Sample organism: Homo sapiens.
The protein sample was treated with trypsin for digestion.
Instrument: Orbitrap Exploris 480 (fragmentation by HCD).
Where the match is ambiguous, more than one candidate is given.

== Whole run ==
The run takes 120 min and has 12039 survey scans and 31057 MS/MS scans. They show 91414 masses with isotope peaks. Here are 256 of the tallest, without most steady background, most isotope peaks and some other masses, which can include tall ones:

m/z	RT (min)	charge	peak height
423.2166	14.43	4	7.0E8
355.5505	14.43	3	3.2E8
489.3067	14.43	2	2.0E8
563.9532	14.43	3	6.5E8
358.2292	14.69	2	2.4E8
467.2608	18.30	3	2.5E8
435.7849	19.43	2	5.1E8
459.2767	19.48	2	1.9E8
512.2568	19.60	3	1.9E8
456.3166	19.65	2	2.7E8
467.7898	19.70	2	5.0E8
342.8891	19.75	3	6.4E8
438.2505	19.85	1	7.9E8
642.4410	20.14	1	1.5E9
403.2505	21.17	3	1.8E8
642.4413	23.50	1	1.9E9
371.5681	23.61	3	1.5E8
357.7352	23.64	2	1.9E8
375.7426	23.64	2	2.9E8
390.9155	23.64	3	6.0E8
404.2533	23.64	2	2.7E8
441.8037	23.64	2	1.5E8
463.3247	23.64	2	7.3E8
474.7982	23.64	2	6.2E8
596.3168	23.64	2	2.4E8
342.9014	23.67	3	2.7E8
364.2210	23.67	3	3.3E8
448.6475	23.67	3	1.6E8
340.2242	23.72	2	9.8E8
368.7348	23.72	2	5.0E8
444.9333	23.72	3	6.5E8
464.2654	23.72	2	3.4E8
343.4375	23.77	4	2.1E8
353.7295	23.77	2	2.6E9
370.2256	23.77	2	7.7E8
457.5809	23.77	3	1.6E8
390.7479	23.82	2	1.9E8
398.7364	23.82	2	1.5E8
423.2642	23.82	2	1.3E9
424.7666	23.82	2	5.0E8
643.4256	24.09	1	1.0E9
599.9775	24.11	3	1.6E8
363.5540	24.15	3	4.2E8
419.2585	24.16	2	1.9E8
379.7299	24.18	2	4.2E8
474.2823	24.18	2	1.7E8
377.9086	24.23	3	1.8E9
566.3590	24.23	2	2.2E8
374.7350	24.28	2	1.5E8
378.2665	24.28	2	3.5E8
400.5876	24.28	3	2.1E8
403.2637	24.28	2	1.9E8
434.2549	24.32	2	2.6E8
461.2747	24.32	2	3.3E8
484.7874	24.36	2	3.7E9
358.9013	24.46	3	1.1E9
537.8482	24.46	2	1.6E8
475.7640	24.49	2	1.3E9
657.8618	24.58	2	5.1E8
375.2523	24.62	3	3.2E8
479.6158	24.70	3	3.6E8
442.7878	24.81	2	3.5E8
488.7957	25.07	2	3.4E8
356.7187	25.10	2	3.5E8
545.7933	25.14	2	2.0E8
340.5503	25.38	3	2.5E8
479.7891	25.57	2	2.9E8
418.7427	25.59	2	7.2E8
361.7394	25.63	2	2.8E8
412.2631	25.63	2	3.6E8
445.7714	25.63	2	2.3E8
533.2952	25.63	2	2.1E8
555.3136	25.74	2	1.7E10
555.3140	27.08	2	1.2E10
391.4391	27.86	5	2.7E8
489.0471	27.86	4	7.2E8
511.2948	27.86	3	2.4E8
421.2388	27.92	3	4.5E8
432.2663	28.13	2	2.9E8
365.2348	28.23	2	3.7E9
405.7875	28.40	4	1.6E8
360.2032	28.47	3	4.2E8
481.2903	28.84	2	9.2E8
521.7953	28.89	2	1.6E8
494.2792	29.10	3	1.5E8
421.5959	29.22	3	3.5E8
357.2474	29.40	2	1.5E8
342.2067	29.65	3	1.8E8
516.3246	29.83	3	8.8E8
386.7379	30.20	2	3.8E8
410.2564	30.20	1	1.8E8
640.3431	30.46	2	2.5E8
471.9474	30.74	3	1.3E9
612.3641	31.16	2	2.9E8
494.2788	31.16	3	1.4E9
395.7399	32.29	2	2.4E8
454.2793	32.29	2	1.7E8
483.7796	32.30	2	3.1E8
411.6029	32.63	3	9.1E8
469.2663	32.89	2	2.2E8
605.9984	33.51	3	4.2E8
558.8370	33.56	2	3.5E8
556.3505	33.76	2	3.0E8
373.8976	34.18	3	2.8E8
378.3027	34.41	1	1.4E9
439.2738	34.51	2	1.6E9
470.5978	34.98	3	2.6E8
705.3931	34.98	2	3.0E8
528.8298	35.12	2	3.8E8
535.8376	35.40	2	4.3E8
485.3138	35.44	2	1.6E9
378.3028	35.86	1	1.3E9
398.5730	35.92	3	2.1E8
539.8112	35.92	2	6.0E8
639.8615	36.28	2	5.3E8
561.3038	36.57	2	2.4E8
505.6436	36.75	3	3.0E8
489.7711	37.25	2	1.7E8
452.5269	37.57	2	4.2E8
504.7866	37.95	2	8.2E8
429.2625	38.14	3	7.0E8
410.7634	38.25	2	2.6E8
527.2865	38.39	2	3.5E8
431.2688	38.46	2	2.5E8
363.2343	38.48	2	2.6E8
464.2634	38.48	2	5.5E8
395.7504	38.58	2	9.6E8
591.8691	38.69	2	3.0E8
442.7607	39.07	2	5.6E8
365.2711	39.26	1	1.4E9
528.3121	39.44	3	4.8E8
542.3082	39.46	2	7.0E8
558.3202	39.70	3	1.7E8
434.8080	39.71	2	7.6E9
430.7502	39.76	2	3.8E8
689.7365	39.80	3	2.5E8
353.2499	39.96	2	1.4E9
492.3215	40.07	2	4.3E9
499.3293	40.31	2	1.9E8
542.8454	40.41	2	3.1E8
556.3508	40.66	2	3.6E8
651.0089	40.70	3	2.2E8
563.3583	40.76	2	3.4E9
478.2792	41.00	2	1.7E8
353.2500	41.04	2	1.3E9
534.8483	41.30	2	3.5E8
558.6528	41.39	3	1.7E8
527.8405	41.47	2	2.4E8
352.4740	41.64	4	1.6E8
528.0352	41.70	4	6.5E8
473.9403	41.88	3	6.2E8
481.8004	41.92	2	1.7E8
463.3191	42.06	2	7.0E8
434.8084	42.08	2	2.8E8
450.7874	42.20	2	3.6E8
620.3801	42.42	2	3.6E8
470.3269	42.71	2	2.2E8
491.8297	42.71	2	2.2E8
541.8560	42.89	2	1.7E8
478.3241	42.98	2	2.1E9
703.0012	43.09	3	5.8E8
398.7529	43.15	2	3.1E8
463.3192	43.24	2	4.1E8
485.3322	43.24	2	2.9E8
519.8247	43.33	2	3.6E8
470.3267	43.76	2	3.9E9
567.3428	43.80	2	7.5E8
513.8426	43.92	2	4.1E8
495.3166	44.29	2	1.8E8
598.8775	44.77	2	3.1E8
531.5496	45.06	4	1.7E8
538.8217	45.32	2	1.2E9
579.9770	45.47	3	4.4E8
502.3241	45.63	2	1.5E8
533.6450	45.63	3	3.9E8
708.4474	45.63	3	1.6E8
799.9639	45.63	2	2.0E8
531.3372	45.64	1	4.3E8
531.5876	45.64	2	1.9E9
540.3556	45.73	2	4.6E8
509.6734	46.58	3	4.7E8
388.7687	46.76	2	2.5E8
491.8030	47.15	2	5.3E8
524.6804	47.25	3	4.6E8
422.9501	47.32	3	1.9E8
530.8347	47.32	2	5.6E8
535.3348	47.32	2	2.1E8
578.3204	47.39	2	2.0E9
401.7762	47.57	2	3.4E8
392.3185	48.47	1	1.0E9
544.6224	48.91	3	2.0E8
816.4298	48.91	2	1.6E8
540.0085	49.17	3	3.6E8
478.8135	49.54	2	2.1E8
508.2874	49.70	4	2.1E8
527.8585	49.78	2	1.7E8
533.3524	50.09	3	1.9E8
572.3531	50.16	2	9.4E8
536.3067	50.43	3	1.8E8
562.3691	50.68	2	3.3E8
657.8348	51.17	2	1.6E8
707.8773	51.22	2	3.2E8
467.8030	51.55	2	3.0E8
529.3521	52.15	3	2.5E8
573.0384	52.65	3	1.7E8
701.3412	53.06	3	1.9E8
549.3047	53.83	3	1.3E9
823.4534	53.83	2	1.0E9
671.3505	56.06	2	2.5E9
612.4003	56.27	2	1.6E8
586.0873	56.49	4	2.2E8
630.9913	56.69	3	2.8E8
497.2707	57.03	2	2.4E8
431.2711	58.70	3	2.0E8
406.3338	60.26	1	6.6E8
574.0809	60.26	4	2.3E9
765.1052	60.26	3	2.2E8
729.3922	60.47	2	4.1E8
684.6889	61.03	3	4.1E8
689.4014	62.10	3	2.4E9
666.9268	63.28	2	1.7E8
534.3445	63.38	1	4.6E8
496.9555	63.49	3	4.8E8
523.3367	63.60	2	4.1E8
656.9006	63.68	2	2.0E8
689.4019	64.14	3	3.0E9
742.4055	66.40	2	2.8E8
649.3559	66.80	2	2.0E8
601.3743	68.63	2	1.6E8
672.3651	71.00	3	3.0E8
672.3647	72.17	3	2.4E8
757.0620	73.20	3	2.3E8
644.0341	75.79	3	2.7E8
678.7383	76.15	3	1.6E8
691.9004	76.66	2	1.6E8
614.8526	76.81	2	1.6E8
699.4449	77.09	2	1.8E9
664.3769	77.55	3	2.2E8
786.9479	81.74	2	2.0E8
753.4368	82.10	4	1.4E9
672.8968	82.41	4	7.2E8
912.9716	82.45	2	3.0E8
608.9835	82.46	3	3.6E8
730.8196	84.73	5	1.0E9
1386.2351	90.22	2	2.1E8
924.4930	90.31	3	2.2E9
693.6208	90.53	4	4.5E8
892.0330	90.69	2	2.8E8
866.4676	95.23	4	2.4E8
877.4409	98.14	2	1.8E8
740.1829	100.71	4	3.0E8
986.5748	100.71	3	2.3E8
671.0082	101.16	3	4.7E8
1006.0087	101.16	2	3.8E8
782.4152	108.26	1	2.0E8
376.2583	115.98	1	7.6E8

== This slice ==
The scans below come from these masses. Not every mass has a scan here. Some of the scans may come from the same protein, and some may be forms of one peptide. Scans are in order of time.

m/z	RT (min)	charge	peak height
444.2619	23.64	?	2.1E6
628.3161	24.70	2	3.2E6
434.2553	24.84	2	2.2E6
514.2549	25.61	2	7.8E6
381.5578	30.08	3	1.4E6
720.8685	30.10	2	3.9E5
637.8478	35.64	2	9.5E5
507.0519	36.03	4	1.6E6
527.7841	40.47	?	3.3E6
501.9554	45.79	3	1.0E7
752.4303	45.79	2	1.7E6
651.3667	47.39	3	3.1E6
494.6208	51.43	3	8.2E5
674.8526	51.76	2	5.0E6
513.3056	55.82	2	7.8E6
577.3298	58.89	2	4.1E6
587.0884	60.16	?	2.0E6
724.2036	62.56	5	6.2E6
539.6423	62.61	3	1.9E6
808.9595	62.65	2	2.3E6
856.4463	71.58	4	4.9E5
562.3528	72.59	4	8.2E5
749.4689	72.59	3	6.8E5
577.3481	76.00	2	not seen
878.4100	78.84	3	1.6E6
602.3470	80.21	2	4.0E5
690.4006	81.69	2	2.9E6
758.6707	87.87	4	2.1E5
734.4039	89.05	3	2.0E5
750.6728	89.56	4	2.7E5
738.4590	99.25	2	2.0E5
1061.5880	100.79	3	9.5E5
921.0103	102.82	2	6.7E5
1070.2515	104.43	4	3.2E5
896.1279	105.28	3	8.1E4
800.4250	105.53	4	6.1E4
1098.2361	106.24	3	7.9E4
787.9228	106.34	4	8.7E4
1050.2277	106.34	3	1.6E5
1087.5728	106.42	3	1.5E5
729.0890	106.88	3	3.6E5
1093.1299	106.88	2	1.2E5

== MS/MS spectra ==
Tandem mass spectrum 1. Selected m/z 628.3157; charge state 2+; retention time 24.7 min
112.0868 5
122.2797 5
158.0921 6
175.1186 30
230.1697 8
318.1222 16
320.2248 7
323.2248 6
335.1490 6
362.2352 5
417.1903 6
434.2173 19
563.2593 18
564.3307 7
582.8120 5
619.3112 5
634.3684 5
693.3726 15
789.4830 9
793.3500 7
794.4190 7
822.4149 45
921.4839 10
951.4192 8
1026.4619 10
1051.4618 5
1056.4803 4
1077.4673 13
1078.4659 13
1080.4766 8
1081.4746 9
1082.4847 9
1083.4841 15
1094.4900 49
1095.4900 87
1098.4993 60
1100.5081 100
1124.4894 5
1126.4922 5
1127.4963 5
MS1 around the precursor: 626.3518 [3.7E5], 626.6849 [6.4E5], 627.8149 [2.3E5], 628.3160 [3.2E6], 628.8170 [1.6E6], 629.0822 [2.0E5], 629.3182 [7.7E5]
Annotation: y1 at 175.12, y2 at 335.15, y3 at 434.22, y4 at 563.26, y6 at 793.35, b1 at 362.24, b3 at 564.33, b4 at 693.37, b5 at 822.41, b6 at 921.48, y1-NH3 at 158.09, y2-NH3 at 318.12, y3-NH3 at 417.19, a5 at 794.42, p-H2O^2+ at 619.31, immonium R-NH3 at 112.09
Ranking:
* (+304.21)-GTTEEVC(+57.02)R, 0.99

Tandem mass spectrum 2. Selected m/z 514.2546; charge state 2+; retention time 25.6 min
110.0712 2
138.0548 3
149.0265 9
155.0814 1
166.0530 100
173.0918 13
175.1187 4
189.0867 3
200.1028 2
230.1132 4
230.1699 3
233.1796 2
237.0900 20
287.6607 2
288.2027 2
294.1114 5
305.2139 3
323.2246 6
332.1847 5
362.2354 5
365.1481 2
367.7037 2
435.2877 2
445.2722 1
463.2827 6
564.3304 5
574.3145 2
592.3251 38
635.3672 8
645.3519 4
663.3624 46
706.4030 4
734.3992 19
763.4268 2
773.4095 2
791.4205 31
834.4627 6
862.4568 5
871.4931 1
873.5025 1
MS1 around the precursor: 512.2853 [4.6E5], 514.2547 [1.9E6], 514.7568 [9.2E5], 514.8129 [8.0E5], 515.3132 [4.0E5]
Annotation: y1 at 166.05, y2 at 237.09, y3 at 294.11, y4 at 365.15, b1 at 362.24, b2 at 463.28, b3 at 592.33, b4 at 663.36, b5 at 734.40, b6 at 791.42, b7 at 862.46, y2-CH4SO at 173.09, y3-CH4SO at 230.11, b2-H2O at 445.27, b3-H2O at 574.31, b4-H2O at 645.35, b6-H2O at 773.41, a2 at 435.29, a3 at 564.33, a4 at 635.37, a5 at 706.40, a6 at 763.43, a7 at 834.46, AAG internal at 200.10, tag ion at 305.21
Ranking:
* (+304.21)-GTEAAGAM(+15.99), 0.99

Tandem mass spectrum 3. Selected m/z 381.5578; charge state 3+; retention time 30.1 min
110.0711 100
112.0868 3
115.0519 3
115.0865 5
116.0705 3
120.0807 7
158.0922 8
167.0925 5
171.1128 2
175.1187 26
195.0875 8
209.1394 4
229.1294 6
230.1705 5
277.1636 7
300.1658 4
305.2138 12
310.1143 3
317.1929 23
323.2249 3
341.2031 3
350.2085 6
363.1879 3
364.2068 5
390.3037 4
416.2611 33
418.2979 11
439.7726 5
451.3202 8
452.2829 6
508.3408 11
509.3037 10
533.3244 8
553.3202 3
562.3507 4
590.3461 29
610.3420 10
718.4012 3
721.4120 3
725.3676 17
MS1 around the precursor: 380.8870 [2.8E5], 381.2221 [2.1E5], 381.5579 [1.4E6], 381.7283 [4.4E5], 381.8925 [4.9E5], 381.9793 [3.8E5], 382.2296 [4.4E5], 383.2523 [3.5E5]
Annotation: y1 at 175.12, y3 at 317.19, y4 at 416.26, y5 at 553.32, y5^2+ at 277.16, y6 at 610.34, y7 at 725.37, y7^2+ at 363.19, b1 at 418.30, b2 at 533.32, b3 at 590.35, b4^2+ at 364.21, y1-NH3 at 158.09, y2-NH3 at 229.13, y3-NH3 at 300.17, a1 at 390.30, a3 at 562.35, GH-CO internal at 167.09, VA internal at 171.11, GH internal at 195.09, N(+0.98)GH internal at 310.11, immonium H at 110.07, immonium R-NH3 at 112.09, tag ion at 305.21
Ranking:
* (+304.21)-IN(+0.98)GHVAAR, 0.99

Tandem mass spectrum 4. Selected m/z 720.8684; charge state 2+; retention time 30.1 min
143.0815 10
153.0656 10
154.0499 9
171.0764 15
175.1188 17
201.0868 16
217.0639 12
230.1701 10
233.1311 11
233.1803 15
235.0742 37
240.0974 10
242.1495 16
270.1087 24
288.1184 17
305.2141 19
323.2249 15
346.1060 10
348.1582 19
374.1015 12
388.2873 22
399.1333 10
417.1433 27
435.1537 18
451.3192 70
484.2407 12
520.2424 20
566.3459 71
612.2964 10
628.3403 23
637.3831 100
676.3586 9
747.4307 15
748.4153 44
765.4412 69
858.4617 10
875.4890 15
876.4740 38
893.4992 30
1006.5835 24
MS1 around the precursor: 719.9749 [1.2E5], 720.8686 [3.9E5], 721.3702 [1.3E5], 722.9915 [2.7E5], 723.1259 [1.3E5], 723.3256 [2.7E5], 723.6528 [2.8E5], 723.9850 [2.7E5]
Annotation: nothing assigned
Ranking: unassigned

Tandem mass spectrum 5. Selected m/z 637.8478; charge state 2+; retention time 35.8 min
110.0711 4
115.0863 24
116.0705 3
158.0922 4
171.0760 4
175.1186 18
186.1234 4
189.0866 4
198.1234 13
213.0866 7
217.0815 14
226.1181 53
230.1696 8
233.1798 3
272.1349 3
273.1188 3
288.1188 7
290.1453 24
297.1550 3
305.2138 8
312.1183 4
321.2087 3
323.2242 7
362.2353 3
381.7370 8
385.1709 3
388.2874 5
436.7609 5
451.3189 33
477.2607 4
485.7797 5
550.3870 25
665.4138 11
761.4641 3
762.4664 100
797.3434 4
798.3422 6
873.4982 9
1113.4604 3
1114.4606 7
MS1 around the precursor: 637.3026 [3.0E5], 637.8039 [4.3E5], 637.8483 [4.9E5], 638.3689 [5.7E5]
Annotation: y1 at 451.32, y2 at 550.39, y3 at 665.41, y4 at 762.47, y4^2+ at 381.74, b2 at 217.08, b3 at 288.12, b4 at 385.17, y5-NH3 at 873.50, y5-H2O^2+ at 436.76, y6-NH3^2+ at 485.78, a2 at 189.09, PQ-CO internal at 198.12, PD internal at 213.09, PQ internal at 226.12, APQ internal at 297.16, tag ion at 305.21
Ranking:
* TDAPQPDVK(+304.21), 0.99

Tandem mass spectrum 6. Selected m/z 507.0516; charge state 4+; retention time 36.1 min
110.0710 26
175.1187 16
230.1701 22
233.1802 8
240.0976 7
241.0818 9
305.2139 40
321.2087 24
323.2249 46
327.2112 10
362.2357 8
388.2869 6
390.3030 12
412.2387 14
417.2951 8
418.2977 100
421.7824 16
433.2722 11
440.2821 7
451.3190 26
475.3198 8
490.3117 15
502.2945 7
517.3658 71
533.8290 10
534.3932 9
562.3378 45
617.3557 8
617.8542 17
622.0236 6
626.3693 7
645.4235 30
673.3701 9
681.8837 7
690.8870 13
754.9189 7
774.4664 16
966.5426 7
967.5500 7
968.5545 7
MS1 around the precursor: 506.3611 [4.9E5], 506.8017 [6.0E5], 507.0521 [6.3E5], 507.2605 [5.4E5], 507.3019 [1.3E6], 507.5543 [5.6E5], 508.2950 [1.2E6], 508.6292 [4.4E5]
Annotation: nothing assigned
Ranking: no reliable match

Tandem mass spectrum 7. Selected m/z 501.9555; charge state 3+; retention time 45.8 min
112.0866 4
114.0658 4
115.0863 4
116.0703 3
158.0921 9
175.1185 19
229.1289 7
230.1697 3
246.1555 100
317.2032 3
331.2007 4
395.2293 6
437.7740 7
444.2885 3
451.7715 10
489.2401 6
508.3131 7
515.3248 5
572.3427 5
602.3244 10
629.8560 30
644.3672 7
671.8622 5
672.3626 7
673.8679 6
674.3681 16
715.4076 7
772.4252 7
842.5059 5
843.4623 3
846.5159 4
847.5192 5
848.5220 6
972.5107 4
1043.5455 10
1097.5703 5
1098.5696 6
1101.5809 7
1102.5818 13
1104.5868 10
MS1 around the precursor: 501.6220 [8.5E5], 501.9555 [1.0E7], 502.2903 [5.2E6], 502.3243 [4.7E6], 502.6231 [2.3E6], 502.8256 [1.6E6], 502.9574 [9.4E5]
Annotation: y1 at 175.12, y2 at 246.16, y4 at 489.24, y5 at 602.32, y6 at 715.41, y7 at 843.46, y8 at 972.51, y9 at 1043.55, b3^2+ at 331.20, b4^2+ at 395.23, b5^2+ at 451.77, b6^2+ at 508.31, b7^2+ at 572.34, b8^2+ at 629.86, y1-NH3 at 158.09, y2-NH3 at 229.13, b2-NH3 at 515.32, b3-NH3 at 644.37, b4-NH3 at 772.43, immonium R-NH3 at 112.09
Ranking:
* (+304.21)-RAEQLLQDAR, 0.99

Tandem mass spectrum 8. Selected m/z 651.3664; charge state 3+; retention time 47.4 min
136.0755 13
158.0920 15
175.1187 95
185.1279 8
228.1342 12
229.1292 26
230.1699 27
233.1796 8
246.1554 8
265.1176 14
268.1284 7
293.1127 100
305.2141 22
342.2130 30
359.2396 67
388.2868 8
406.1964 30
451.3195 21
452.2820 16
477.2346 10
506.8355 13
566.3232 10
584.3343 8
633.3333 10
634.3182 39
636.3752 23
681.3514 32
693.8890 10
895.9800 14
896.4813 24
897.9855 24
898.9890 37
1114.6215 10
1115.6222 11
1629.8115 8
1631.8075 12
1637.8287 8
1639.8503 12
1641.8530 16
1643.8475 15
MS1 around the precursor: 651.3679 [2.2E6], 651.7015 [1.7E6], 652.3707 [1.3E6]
Annotation: y1 at 451.32, y3^2+ at 506.84, y6^2+ at 636.38, y7^2+ at 693.89, b1 at 452.28, b2 at 566.32, b3 at 681.35, tag ion at 305.21
Ranking:
* (+304.21)-FNDGSDEK(+304.21)K(+304.21), 0.90

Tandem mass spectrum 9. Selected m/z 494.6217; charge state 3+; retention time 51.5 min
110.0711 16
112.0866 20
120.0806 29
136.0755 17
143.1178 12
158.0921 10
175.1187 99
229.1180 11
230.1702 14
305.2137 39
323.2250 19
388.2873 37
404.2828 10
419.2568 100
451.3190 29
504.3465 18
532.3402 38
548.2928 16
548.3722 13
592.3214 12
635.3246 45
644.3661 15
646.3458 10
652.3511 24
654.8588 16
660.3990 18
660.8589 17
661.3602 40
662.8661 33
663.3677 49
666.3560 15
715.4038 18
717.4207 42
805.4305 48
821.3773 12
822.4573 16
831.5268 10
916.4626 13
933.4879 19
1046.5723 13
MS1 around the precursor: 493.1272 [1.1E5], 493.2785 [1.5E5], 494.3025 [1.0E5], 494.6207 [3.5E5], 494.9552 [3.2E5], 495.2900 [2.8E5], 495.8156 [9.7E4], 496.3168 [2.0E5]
Annotation: y1 at 175.12, y5 at 652.35, y7 at 822.46, b1 at 419.26, b2 at 532.34, b3 at 660.40, b4 at 717.42, y1-NH3 at 158.09, y4-NH3 at 548.29, y5-NH3 at 635.32, y7-NH3 at 805.43, y8-NH3 at 933.49, y9-NH3 at 1046.57, a2 at 504.35, immonium R-NH3 at 112.09, immonium F at 120.08, tag ion at 305.21
Ranking:
* (+304.21)-NLQGISSFRR, 0.99

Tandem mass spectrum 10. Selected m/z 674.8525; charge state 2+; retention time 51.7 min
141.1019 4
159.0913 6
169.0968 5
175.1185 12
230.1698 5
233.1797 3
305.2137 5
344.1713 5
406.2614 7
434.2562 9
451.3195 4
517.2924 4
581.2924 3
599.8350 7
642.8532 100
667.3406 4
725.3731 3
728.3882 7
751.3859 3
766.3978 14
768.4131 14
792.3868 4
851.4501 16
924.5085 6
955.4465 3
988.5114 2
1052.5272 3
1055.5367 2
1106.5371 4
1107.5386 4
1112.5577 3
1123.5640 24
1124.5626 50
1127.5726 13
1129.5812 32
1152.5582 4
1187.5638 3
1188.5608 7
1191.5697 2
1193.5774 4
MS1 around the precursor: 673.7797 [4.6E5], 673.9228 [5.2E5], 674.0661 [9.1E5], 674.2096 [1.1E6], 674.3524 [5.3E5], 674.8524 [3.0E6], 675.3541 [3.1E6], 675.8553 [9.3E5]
Annotation: y1 at 175.12, y7 at 768.41, b1 at 434.26, b2 at 581.29, b5 at 792.39, b7 at 988.51, y2-NH3 at 344.17, y7-NH3 at 751.39, y8-CH4SO at 851.45, b2-CH4SO at 517.29, b5-CH4SO at 728.39, b7-CH4SO at 924.51, a1 at 406.26, p-CH4SO^2+ at 642.85, immonium W at 159.09, tag ion at 305.21
Ranking:
* (+304.21)-EM(+15.99)PGGPVWR, 0.99

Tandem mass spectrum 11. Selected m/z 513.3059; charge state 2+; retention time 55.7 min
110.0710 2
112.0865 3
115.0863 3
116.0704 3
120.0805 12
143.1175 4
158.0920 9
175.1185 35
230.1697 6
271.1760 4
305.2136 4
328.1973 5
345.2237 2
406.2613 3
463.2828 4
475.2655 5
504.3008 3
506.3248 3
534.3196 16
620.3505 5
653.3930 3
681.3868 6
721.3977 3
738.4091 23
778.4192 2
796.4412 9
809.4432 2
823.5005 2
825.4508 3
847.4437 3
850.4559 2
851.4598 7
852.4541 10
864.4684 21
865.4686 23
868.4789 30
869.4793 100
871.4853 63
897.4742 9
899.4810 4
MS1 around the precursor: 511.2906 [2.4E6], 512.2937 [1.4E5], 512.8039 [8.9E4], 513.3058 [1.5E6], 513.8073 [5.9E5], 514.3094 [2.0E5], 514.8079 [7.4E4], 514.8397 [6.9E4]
Annotation: y1 at 175.12, y3 at 345.22, y6 at 620.35, b1 at 406.26, b2 at 463.28, b3 at 534.32, b4 at 681.39, b5 at 738.41, y1-NH3 at 158.09, y2-NH3 at 271.18, y3-NH3 at 328.20, y4-NH3 at 475.27, a3 at 506.32, a4 at 653.39, p-H2O^2+ at 504.30, immonium R-NH3 at 112.09, immonium F at 120.08, tag ion at 305.21
Ranking:
* (+304.21)-TGAFGLR, 0.99

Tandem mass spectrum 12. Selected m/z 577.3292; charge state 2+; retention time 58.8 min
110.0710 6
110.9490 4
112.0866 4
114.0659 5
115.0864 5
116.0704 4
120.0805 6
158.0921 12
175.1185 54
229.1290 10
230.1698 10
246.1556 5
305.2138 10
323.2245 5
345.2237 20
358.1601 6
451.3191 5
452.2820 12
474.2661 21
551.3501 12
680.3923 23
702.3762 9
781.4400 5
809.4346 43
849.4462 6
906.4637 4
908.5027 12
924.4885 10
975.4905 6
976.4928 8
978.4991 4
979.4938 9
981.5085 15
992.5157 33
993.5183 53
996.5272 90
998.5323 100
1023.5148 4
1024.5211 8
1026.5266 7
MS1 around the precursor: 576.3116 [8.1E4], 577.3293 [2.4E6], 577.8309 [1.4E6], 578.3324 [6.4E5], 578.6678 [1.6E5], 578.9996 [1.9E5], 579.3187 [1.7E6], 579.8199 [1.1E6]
Annotation: y1 at 175.12, y2 at 246.16, y3 at 345.22, y4 at 474.27, y6 at 702.38, b1 at 452.28, b2 at 551.35, b3 at 680.39, b4 at 809.43, b5 at 908.50, y1-NH3 at 158.09, y2-NH3 at 229.13, a4 at 781.44, VEQ(+0.98) internal at 358.16, immonium R-NH3 at 112.09, immonium F at 120.08, tag ion at 305.21
Ranking:
* (+304.21)-FVEQ(+0.98)VAR, 0.99

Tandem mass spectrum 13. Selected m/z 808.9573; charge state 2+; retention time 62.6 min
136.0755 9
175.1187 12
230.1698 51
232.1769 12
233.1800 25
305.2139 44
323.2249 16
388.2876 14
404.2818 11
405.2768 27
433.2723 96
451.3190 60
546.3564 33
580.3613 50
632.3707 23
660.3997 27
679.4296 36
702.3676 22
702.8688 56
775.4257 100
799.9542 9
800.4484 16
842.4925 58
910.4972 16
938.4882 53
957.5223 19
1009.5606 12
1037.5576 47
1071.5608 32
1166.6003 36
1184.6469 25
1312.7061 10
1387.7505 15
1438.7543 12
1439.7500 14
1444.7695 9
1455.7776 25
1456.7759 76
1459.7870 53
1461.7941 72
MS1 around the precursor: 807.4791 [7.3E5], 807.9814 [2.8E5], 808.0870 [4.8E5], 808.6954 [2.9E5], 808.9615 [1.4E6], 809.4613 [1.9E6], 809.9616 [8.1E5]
Annotation: y1 at 451.32, y2 at 580.36, y3 at 679.43, y4 at 842.49, y5 at 957.52, y6 at 1071.56, y7 at 1184.65, b1 at 433.27, b2 at 546.36, b3 at 660.40, b4 at 775.43, b5 at 938.49, b6 at 1037.56, b7 at 1166.60, a1 at 405.28, a5 at 910.50, a6 at 1009.56, p-H2O^2+ at 799.95, p-NH3^2+ at 800.45, immonium Y at 136.08, tag ion at 305.21
Ranking:
* (+304.21)-QINDYVEK(+304.21), 0.99

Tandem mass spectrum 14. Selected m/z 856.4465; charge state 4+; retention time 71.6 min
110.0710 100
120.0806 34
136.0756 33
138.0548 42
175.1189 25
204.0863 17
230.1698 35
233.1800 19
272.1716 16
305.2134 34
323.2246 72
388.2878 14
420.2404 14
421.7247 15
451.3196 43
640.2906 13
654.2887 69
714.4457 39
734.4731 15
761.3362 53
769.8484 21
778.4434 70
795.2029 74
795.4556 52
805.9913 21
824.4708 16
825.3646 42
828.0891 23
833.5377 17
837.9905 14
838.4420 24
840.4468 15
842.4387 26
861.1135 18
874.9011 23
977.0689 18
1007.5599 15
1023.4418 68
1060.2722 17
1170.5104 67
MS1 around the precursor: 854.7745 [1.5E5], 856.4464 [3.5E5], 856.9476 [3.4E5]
Annotation: y1 at 451.32, y4 at 842.44, y4^2+ at 421.72, y9^2+ at 837.99, b1 at 420.24, b6 at 1023.44, b7 at 1170.51, b8^2+ at 654.29, b10^2+ at 761.34, b11^2+ at 825.36, b12^2+ at 874.90, b16^3+ at 828.09, b17^3+ at 861.11, y4-CH4SO at 778.44, y9-CH4SO^2+ at 805.99, p-CH4SO^4+ at 840.45, TTVK(+304.21) internal at 734.47, immonium H at 110.07, immonium F at 120.08, tag ion at 305.21
Ranking:
* (+304.21)-DTEEEDFHVDQVTTVK(+304.21)VPM(+15.99)M(+15.99)K(+304.21), 0.99

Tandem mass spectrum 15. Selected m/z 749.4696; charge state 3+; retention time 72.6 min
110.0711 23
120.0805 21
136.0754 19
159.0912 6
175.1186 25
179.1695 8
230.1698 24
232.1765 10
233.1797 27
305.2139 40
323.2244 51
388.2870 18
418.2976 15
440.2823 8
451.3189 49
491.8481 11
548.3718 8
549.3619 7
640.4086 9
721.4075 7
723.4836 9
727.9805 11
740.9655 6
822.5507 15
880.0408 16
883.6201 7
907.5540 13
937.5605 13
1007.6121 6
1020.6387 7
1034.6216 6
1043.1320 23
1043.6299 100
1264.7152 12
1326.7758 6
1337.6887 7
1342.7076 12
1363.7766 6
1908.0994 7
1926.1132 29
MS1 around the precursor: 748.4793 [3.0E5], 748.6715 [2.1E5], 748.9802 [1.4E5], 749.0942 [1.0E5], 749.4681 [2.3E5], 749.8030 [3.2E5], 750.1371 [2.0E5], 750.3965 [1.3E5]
Annotation: y1 at 451.32, y2 at 883.62, y3^2+ at 491.85, y4^2+ at 549.36, y8^3+ at 640.41, b5 at 907.55, b6 at 1020.64, b8 at 1264.72, b9 at 1363.78, immonium F at 120.08, tag ion at 305.21
Ranking:
* LVDK(+304.21)FLEDVK(+304.21)K(+304.21), 0.99

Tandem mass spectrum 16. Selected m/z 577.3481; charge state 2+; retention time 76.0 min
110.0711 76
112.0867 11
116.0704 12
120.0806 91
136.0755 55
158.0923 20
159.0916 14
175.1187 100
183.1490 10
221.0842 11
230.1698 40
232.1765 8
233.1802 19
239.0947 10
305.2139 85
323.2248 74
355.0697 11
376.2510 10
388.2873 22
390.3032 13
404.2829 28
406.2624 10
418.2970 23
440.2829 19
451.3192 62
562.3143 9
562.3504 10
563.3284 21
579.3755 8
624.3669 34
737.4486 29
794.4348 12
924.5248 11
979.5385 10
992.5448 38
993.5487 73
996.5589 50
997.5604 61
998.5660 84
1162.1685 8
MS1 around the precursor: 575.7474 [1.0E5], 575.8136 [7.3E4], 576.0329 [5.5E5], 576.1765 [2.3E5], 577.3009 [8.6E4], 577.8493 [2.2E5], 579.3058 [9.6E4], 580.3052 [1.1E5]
Annotation: y1 at 175.12, b1 at 406.26, b3 at 624.37, b4 at 737.45, y1-NH3 at 158.09, immonium R-NH3 at 112.09, immonium F at 120.08, tag ion at 305.21
Ranking:
* (+304.21)-TFAILER, 0.95

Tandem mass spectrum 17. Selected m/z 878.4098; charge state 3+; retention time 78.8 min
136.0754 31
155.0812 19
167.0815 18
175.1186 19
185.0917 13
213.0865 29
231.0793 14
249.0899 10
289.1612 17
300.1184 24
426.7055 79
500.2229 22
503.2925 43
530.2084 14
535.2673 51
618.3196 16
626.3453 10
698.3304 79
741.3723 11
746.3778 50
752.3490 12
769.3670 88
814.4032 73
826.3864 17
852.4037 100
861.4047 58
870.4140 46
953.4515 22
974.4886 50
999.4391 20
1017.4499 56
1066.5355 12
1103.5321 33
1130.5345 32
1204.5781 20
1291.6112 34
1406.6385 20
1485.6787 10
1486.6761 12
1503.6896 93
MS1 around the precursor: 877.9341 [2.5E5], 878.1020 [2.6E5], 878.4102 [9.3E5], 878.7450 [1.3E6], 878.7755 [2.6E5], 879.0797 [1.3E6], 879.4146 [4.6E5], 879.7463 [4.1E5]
Annotation: y1 at 175.12, y2 at 289.16, y4 at 503.29, y5 at 618.32, y6 at 746.38, y7 at 861.40, y8 at 974.49, y9 at 1103.53, y10 at 1204.58, y11 at 1291.61, y12 at 1406.64, y13 at 1503.69, y13^2+ at 752.35, b2 at 535.27, b3 at 698.33, b4 at 769.37, b5 at 870.41, b6 at 1017.45, b7 at 1130.53, y13-H2O at 1485.68, y13-NH3 at 1486.68, b5-H2O at 852.40, b6-CH4SO at 953.45, b6-H2O at 999.44, b7-CH4SO at 1066.54, a4 at 741.37, PD-CO internal at 185.09, PD internal at 213.09, TM(+15.99)-H2O internal at 231.08, TM(+15.99) internal at 249.09, PDS internal at 300.12, PDSTE internal at 530.21, immonium Y at 136.08
Ranking:
* (+304.21)-N(+0.98)DYATM(+15.99)LPDSTEIDQDTINR, 0.95

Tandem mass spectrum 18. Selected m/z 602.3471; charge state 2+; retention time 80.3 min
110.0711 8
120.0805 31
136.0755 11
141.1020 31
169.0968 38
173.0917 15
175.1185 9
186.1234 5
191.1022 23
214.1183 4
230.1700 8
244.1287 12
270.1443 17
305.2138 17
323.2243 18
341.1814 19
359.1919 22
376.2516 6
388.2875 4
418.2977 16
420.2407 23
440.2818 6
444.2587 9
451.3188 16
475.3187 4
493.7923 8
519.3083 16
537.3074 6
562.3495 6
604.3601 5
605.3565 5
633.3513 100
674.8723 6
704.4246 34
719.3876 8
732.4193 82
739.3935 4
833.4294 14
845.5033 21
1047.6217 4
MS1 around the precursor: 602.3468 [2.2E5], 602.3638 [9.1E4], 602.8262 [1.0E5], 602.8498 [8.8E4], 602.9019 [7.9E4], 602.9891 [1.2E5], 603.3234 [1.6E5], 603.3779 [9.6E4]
Annotation: y2 at 191.10, y4 at 359.19, b1 at 420.24, b2 at 519.31, b3 at 633.35, b4 at 732.42, b5 at 845.50, y2-H2O at 173.09, y3-H2O at 244.13, y4-H2O at 341.18, a3 at 605.36, a4 at 704.42, PA-CO internal at 141.10, PA internal at 169.10, VN-CO internal at 186.12, VN internal at 214.12, PAT internal at 270.14, tag ion at 305.21
Ranking:
* (+304.21)-DVNVIPATA, 0.99

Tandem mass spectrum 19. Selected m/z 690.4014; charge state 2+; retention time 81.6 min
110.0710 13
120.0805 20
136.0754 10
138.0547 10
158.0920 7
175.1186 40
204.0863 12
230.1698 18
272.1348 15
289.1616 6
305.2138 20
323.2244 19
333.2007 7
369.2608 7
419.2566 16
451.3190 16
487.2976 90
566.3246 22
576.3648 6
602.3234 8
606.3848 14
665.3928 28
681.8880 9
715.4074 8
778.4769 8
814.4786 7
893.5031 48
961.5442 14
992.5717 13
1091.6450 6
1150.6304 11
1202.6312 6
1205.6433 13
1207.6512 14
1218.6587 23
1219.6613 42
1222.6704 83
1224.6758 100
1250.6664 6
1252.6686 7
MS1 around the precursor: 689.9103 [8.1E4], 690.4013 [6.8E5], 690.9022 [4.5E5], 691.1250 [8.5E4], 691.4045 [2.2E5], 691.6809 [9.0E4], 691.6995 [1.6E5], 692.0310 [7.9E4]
Annotation: y1 at 175.12, y2 at 289.16, y4 at 487.30, y5 at 602.32, y6 at 715.41, y7 at 814.48, y8 at 961.54, b1 at 419.26, b2 at 566.32, b3 at 665.39, b4 at 778.48, b5 at 893.50, b6 at 992.57, b7 at 1091.65, y1-NH3 at 158.09, y2-NH3 at 272.13, p-NH3^2+ at 681.89, immonium F at 120.08, tag ion at 305.21
Ranking:
* (+304.21)-NFVIN(+0.98)VVNR, 0.99

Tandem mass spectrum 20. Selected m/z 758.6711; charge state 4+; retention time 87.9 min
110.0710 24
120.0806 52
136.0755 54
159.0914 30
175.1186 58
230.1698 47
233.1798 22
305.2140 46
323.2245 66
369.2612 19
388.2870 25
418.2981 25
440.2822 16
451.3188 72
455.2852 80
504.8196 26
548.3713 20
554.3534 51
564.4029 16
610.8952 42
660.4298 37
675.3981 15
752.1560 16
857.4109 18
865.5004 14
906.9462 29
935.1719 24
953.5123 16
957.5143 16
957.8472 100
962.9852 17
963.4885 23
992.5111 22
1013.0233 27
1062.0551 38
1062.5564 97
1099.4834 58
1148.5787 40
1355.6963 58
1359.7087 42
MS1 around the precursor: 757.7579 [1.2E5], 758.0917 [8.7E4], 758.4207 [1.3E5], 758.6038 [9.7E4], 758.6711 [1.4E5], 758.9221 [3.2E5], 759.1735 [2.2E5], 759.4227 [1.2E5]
Annotation: y1 at 175.12, y10 at 1099.48, y17^2+ at 962.99, y19^2+ at 1062.06, b1^2+ at 369.26, b3^2+ at 455.29, b4^2+ at 504.82, b5^2+ at 554.35, b6^2+ at 610.90, b7^2+ at 660.43, immonium F at 120.08, immonium W at 159.09, tag ion at 305.21, y17^2+ 13C at 963.49
Ranking:
* (+304.21)-K(+304.21)GDVVIVLTGWRPGSGFTNTM(+31.99)R, 0.35
* something unlisted, 0.65

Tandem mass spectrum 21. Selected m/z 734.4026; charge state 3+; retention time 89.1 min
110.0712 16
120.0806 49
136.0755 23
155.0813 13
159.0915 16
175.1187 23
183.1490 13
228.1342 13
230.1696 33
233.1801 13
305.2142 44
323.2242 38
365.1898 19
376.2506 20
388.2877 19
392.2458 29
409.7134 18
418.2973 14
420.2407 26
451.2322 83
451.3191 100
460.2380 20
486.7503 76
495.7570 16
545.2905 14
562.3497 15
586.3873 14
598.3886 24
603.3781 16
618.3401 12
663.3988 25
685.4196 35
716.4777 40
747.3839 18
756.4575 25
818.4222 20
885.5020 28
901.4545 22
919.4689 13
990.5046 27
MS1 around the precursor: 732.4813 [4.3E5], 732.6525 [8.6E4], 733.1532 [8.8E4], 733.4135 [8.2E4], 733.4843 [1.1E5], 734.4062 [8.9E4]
Annotation: y1 at 451.32, y2 at 598.39, y3 at 685.42, y4 at 756.46, y5 at 885.50, b1 at 420.24, b3 at 618.34, b4 at 747.38, b5 at 818.42, b6 at 919.47, b7 at 990.50, b6-H2O at 901.45, a1 at 392.25, AVG internal at 228.13, immonium F at 120.08, tag ion at 305.21
Ranking:
* (+304.21)-DPTEATAVGAVEASFK(+304.21), 0.99

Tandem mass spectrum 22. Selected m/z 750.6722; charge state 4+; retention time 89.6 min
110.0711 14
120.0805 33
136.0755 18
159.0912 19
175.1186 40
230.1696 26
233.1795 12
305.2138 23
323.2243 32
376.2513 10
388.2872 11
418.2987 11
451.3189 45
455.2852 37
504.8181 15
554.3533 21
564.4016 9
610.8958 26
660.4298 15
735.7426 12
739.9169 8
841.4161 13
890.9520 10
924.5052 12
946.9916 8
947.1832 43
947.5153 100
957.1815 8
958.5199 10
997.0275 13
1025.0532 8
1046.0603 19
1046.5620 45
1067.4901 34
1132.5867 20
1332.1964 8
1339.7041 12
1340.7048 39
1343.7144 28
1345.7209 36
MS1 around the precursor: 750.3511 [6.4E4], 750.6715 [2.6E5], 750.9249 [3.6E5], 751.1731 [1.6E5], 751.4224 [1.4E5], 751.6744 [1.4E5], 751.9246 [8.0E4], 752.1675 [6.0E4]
Annotation: y1 at 175.12, y10 at 1067.49, y17^2+ at 946.99, y19^2+ at 1046.06, b3^2+ at 455.29, b4^2+ at 504.82, b5^2+ at 554.35, b6^2+ at 610.90, b7^2+ at 660.43, immonium F at 120.08, immonium W at 159.09, tag ion at 305.21, y19^2+ 13C at 1046.56
Ranking:
* (+304.21)-K(+304.21)GDVVIVLTGWRPGSGFTNTMR, 0.90

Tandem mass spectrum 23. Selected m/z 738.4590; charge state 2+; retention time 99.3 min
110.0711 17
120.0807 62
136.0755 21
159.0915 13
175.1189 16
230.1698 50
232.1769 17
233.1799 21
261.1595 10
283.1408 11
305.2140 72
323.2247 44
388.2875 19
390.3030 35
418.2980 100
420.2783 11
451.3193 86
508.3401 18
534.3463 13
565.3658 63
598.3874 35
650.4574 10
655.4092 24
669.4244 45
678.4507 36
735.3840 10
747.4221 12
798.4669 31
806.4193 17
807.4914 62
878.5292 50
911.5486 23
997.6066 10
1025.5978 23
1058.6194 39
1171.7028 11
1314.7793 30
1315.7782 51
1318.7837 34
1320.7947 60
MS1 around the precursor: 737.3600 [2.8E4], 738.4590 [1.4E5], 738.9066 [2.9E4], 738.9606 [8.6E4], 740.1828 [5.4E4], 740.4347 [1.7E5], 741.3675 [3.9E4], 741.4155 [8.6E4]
Annotation: y1 at 451.32, y2 at 598.39, y3 at 669.42, y4 at 798.47, y5 at 911.55, y6 at 1058.62, b1 at 418.30, b2 at 565.37, b3 at 678.45, b4 at 807.49, b5 at 878.53, b6 at 1025.60, a1 at 390.30, a3 at 650.46, a6 at 997.61, FL internal at 261.16, immonium F at 120.08, tag ion at 305.21
Ranking:
* (+304.21)-LFLEAFK(+304.21), 0.99

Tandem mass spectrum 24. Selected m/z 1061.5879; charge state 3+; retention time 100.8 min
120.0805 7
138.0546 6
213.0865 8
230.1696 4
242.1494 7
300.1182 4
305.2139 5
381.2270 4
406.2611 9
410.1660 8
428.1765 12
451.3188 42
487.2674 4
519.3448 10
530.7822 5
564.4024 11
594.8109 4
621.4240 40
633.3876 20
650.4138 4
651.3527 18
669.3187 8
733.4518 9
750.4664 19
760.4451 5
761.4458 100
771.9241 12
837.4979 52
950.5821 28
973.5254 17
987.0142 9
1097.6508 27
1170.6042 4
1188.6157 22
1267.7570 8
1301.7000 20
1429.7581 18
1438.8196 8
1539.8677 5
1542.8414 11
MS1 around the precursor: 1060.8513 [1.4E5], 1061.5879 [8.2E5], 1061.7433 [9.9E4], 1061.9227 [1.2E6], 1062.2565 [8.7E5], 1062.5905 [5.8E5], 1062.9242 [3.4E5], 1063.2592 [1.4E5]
Annotation: y1 at 451.32, y2 at 564.40, y3 at 621.42, y4 at 750.47, y5 at 837.50, y6 at 950.58, y7 at 1097.65, y9 at 1267.76, y11 at 1438.82, y12 at 1539.87, b1 at 406.26, b2 at 519.34, b3 at 633.39, b4 at 761.45, b6 at 973.53, b8 at 1188.62, b9 at 1301.70, b10 at 1429.76, b11 at 1542.84, b8-H2O at 1170.60, a4 at 733.45, PD internal at 213.09, QL internal at 242.15, PDS internal at 300.12, QPDS internal at 428.18, PDSQLQ internal at 669.32, immonium F at 120.08, tag ion at 305.21
Ranking:
* (+304.21)-TLNQPDSQLQLTTGNGLFLSEGLK(+304.21), 0.99

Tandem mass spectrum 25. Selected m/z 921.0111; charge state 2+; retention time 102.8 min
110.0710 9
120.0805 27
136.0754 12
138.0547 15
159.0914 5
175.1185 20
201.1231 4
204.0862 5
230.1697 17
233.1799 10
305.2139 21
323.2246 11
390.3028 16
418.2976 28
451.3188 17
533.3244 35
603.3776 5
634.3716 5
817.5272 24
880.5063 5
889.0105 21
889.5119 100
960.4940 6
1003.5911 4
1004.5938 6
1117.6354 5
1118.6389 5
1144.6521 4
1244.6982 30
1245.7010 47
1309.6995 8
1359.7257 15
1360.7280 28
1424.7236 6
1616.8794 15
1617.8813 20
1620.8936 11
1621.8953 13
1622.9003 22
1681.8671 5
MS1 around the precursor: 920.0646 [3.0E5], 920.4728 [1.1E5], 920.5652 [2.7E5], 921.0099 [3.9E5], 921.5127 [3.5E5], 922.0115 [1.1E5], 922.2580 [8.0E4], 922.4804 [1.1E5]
Annotation: y1 at 175.12, y7 at 817.53, y9 at 1003.59, b1 at 418.30, b2 at 533.32, b3 at 634.37, y12-CH4SO at 1244.70, y13-CH4SO at 1359.73, b7-CH4SO at 960.49, a1 at 390.30, p-CH4SO^2+ at 889.01, immonium F at 120.08, tag ion at 305.21
Ranking:
* (+304.21)-IN(+0.98)TGM(+15.99)ADILVVFAR, 0.75
* something unlisted, 0.25

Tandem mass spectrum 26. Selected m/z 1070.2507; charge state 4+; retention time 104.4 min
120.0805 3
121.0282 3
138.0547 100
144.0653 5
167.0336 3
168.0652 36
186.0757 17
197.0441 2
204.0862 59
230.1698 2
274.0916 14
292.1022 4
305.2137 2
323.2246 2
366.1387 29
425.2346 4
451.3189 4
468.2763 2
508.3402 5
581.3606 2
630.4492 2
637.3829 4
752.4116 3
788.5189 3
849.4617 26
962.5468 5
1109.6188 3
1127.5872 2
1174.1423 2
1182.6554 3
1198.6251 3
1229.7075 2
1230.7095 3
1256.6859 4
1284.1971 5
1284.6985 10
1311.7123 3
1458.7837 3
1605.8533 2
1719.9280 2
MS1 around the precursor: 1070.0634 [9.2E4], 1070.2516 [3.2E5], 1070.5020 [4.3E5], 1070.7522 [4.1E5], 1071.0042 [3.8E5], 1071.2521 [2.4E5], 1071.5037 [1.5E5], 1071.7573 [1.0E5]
Annotation: y1 at 451.32, y2 at 508.34, y3 at 637.38, y5 at 849.46, y5^2+ at 425.23, y6 at 962.55, y7 at 1109.62, y8 at 1256.69, b1 at 468.28, b2 at 581.36, oxonium HexNAc fragment at 138.05, oxonium HexNAc fragment at 144.07, oxonium HexNAc-2H2O at 168.07, oxonium HexNAc-H2O at 186.08, oxonium HexNAc at 204.09, oxonium NeuAc-H2O at 274.09, oxonium NeuAc at 292.10, oxonium HexHexNAc at 366.14, Y0^2+ at 1182.66, Y1^2+ at 1284.20, immonium F at 120.08, tag ion at 305.21, Y1^2+ 13C at 1284.70
Ranking:
* (+304.21)-YLGN(+1913.68)ATAIFFLPDEGK(+304.21), 0.90

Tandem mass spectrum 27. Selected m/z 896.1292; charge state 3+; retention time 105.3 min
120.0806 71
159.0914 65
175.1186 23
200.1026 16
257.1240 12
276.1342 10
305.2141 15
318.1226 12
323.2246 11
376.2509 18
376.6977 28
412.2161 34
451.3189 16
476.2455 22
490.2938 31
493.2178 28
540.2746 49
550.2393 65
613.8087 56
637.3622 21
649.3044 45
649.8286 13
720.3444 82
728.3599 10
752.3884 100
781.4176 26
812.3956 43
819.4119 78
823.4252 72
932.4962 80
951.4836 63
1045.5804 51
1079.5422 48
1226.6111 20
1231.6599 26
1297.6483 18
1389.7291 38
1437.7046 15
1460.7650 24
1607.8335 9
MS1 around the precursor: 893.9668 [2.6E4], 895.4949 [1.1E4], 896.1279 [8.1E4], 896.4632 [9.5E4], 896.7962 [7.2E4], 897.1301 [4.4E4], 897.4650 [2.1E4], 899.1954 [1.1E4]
Annotation: y1 at 175.12, y4 at 493.22, y5 at 550.24, y6 at 649.30, y7 at 720.34, y8 at 819.41, y9 at 932.50, y10 at 1045.58, y11 at 1231.66, y13 at 1389.73, y14 at 1460.77, y15 at 1607.83, b1 at 376.25, b2 at 490.29, b3 at 637.36, b4 at 752.39, b5 at 823.43, b6 at 951.48, b7 at 1079.54, b8 at 1226.61, b9 at 1297.65, y2-NH3 at 318.12, b11-H2O at 1437.70, AQ internal at 200.10, QQ internal at 257.12, QF internal at 276.13, immonium F at 120.08, immonium W at 159.09, tag ion at 305.21
Ranking:
* (+304.21)-ANFDAQQFAGTWLLVAVGSAC(+57.02)R, 0.99

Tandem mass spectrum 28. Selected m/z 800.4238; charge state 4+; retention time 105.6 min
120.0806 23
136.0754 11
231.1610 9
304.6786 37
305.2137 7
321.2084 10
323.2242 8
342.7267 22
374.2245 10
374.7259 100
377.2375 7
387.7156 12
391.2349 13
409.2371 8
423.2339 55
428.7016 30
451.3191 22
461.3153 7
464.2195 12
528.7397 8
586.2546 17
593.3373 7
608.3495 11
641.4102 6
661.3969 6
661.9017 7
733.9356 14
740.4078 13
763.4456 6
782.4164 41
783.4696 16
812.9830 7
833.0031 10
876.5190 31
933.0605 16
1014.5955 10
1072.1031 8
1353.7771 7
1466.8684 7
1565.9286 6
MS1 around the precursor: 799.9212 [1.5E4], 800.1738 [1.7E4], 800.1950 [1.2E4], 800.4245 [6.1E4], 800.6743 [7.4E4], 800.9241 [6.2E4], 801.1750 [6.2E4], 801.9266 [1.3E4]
Annotation: y5 at 593.34, y6 at 740.41, b3 at 661.40, b8^2+ at 763.45, b9^2+ at 812.98, immonium F at 120.08, tag ion at 305.21
Ranking:
* (+304.21)-DIQDLK(+304.21)FGVEQDVDM(+15.99)VFASFIR as its M+2 isotope, 0.40
* (+304.21)-DIQDLK(+304.21)FGVEQ(+0.98)DVDM(+15.99)VFASFIR as its M+1 isotope, 0.20
* something unlisted, 0.40
A deamidated peptide is hard to tell from a heavier isotope of the unmodified one.

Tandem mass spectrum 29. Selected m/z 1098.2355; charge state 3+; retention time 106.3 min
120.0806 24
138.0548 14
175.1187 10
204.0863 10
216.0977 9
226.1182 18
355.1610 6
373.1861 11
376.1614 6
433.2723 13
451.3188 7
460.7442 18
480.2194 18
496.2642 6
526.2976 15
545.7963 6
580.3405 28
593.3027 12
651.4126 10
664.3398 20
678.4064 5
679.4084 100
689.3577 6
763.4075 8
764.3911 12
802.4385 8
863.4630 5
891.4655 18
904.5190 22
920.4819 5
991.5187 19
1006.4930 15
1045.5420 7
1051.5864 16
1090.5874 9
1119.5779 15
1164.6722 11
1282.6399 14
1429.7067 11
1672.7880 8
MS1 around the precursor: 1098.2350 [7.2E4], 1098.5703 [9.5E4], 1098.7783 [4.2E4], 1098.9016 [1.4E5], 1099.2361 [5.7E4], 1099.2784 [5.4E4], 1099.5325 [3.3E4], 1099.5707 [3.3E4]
Annotation: y1 at 175.12, y3 at 480.22, y4 at 593.30, y5 at 664.34, y6 at 763.41, y7 at 891.47, y8 at 1006.49, y9 at 1119.58, y10 at 1282.64, y11 at 1429.71, y13 at 1672.79, b1 at 433.27, b2 at 580.34, b3 at 679.41, b5 at 904.52, b6 at 1051.59, b7 at 1164.67, y2-NH3 at 376.16, a3 at 651.41, SQ internal at 216.10, PQ internal at 226.12, PQF internal at 373.19, immonium F at 120.08
Ranking:
* (+304.21)-QFVPQFISQLQNEFYLDQVALSW(+31.99)R, 0.90

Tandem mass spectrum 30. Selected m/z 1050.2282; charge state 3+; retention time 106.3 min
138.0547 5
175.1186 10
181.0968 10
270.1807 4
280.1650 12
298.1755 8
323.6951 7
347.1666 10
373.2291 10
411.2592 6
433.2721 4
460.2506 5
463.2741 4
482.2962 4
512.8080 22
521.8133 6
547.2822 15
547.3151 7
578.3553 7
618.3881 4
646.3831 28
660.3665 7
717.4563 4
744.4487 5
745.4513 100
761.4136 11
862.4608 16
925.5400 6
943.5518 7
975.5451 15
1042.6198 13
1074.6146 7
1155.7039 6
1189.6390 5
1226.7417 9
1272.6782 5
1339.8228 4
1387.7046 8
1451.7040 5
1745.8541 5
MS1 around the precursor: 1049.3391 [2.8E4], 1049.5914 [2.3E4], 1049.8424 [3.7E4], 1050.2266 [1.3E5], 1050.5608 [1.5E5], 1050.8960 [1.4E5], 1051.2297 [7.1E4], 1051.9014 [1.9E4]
Annotation: y1 at 175.12, y3 at 347.17, y4 at 460.25, y5 at 547.28, y6 at 660.37, y7 at 761.41, y8 at 862.46, y9 at 975.55, y10 at 1074.61, y11 at 1189.64, y13 at 1451.70, b1 at 433.27, b2 at 547.32, b3 at 646.38, b4 at 745.45, b6 at 943.55, b7 at 1042.62, b8 at 1155.70, b9 at 1226.74, b10 at 1339.82, y12-CH4SO at 1272.68, y13-CH4SO at 1387.70, y17-CH4SO at 1745.85, b6-H2O at 925.54, a3 at 618.39, a4 at 717.46, VPT-H2O internal at 280.17, VPT internal at 298.18, PTVL internal at 411.26, PTVLA internal at 482.30
Ranking:
* (+304.21)-QNVVPTVLALGSDVDM(+15.99)DVLTTLSLGDR, 0.99

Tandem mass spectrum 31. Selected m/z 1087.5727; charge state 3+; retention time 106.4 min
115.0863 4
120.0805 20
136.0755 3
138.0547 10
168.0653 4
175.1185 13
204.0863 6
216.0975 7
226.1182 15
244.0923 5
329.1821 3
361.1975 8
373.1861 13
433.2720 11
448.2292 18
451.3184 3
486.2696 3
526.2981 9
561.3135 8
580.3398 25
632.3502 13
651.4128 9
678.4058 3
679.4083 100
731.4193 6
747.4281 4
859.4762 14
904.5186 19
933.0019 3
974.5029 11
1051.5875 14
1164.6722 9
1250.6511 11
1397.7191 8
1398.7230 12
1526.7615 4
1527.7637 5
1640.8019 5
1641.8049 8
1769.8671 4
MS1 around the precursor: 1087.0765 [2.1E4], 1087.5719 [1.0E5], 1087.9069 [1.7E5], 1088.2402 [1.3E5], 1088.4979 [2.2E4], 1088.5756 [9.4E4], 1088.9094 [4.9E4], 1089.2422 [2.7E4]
Relative to scan 29, the neutral mass is about 31.99 Da lighter. Recurring here: scan 29's b1, b2, b3, b5, b6, b7 and y1. Moved by the same mass: that scan's y3 to 448.23, y4 to 561.31, y5 to 632.35, y6 to 731.42, y7 to 859.48.
Annotation: y1 at 175.12, y2 at 361.20, y3 at 448.23, y4 at 561.31, y5 at 632.35, y6 at 731.42, y7 at 859.48, y8 at 974.50, y10 at 1250.65, y11 at 1397.72, y12 at 1526.76, y13 at 1640.80, b1 at 433.27, b2 at 580.34, b3 at 679.41, b5 at 904.52, b6 at 1051.59, b7 at 1164.67, a3 at 651.41, SQ internal at 216.10, PQ internal at 226.12, NE internal at 244.09, ISQ internal at 329.18, PQF internal at 373.19, PQFI internal at 486.27, immonium F at 120.08, immonium Y at 136.08, y11 13C at 1398.72, y12 13C at 1527.76, y13 13C at 1641.80
Ranking:
* (+304.21)-QFVPQFISQLQNEFYLDQVALSWR, 0.99

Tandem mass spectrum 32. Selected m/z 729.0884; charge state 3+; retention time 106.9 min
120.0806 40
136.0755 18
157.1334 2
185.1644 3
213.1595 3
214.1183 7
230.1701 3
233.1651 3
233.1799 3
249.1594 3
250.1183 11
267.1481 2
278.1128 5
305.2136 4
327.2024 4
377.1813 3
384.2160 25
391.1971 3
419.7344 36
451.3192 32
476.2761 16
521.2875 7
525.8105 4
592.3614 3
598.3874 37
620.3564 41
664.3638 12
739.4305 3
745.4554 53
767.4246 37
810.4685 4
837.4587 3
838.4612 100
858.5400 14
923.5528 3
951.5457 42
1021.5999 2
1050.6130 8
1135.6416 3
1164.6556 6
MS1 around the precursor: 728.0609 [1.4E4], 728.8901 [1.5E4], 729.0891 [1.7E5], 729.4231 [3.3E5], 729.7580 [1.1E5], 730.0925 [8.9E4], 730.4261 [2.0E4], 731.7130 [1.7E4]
Annotation: y1 at 451.32, y2 at 598.39, y3 at 745.46, y4 at 858.54, y5 at 1021.60, y6 at 1135.64, b2 at 521.29, b3 at 620.36, b4 at 767.42, b5 at 838.46, b6 at 951.55, b7 at 1050.61, b8 at 1164.66, a3 at 592.36, a4 at 739.43, a5 at 810.47, a6 at 923.55, LV-CO internal at 185.16, LV internal at 213.16, VN internal at 214.12, NY-CO internal at 250.12, NY internal at 278.11, LVN internal at 327.20, VNY internal at 377.18, NYI internal at 391.20, immonium F at 120.08, immonium Y at 136.08, tag ion at 305.21
Ranking:
* (+304.21)-DTVFALVNYIFFK(+304.21), 0.99

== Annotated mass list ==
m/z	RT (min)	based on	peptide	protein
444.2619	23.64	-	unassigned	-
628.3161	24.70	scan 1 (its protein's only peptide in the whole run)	(+304.21)-GTTEEVC(+57.02)R	EIF3CL (or a close relative) (rests on one peptide)
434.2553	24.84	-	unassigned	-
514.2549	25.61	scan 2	(+304.21)-GTEAAGAM(+15.99)	SERPINA1
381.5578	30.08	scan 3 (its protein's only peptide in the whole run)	(+304.21)-IN(+0.98)GHVAAR	BCKDK (rests on one peptide)
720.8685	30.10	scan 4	unassigned	-
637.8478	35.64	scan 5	TDAPQPDVK(+304.21)	CANX
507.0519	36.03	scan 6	unassigned	-
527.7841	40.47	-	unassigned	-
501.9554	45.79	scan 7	(+304.21)-RAEQLLQDAR	LAMB2
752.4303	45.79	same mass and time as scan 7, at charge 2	(+304.21)-RAEQLLQDAR	LAMB2
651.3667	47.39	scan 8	(+304.21)-FNDGSDEK(+304.21)K(+304.21)	ATP5F1A
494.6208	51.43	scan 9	(+304.21)-NLQGISSFRR	COL6A2
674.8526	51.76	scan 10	(+304.21)-EM(+15.99)PGGPVWR	MMP12
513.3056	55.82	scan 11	(+304.21)-TGAFGLR	LAMB2
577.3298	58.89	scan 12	(+304.21)-FVEQ(+0.98)VAR	COL6A2
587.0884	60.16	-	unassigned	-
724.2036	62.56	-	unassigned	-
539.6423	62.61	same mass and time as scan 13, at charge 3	(+304.21)-QINDYVEK(+304.21)	SERPINA1
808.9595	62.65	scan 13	(+304.21)-QINDYVEK(+304.21)	SERPINA1
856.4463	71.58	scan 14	(+304.21)-DTEEEDFHVDQVTTVK(+304.21)VPM(+15.99)M(+15.99)K(+304.21)	SERPINA1
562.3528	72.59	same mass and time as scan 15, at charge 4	LVDK(+304.21)FLEDVK(+304.21)K(+304.21)	SERPINA1
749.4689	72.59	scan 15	LVDK(+304.21)FLEDVK(+304.21)K(+304.21)	SERPINA1
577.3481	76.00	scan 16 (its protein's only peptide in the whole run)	(+304.21)-TFAILER	B3GLCT (rests on one peptide)
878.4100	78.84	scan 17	(+304.21)-N(+0.98)DYATM(+15.99)LPDSTEIDQDTINR	COL6A2
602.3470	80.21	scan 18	(+304.21)-DVNVIPATA	FCGRT
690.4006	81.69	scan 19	(+304.21)-NFVIN(+0.98)VVNR	COL6A2
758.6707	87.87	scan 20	(+304.21)-K(+304.21)GDVVIVLTGWRPGSGFTNTM(+31.99)R (only a guess)	PKM, if the peptide is right
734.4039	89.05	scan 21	(+304.21)-DPTEATAVGAVEASFK(+304.21)	PKM
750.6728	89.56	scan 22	(+304.21)-K(+304.21)GDVVIVLTGWRPGSGFTNTMR	PKM
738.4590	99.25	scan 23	(+304.21)-LFLEAFK(+304.21)	FCGRT
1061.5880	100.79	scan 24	(+304.21)-TLNQPDSQLQLTTGNGLFLSEGLK(+304.21)	SERPINA1
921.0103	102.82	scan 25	(+304.21)-IN(+0.98)TGM(+15.99)ADILVVFAR (uncertain)	MMP12, if the peptide is right
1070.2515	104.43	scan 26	(+304.21)-YLGN(+1913.68)ATAIFFLPDEGK(+304.21)	SERPINA1
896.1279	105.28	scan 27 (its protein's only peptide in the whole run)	(+304.21)-ANFDAQQFAGTWLLVAVGSAC(+57.02)R	C8G (rests on one peptide)
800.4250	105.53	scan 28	(+304.21)-DIQDLK(+304.21)FGVEQDVDM(+15.99)VFASFIR as its M+2 isotope (only a guess)	PKM, if the peptide is right
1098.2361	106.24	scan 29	(+304.21)-QFVPQFISQLQNEFYLDQVALSW(+31.99)R	COL6A2
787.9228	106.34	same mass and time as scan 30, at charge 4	(+304.21)-QNVVPTVLALGSDVDM(+15.99)DVLTTLSLGDR	COL6A2
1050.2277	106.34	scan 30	(+304.21)-QNVVPTVLALGSDVDM(+15.99)DVLTTLSLGDR	COL6A2
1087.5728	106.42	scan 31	(+304.21)-QFVPQFISQLQNEFYLDQVALSWR	COL6A2
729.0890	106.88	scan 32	(+304.21)-DTVFALVNYIFFK(+304.21)	SERPINA1
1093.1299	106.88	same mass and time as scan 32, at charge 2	(+304.21)-DTVFALVNYIFFK(+304.21)	SERPINA1

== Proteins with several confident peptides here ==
- Scans 2, 13, 14, 15, 24, 26 and 32: 7 peptides of Alpha-1-antitrypsin (SERPINA1, P01009). These scans cover residues 126-160, 180-187, 203-215, 226-246, 268-283 and 368-375 of its 418 residues.
- Scans 7 and 11: 2 peptides of Laminin subunit beta-2 (LAMB2, P55268). These scans cover residues 854-860 and 1582-1591 of its 1798 residues.
- Scans 9, 12, 17, 19, 29, 30 and 31: 6 peptides of Collagen alpha-2(VI) chain (COL6A2, P12110). These scans cover residues 72-95, 121-130, 214-233, 636-644, 855-861 and 967-993 of its 1019 residues.
- Scans 18 and 23: 2 peptides of IgG receptor FcRn large subunit p51 (FCGRT, P55899). These scans cover residues 97-103 and 357-365 of its 365 residues.
- Scans 21 and 22: 2 peptides of Pyruvate kinase PKM (PKM, P14618). These scans cover residues 407-422 and 505-526 of its 531 residues. Scans 20 and 28 may belong here too.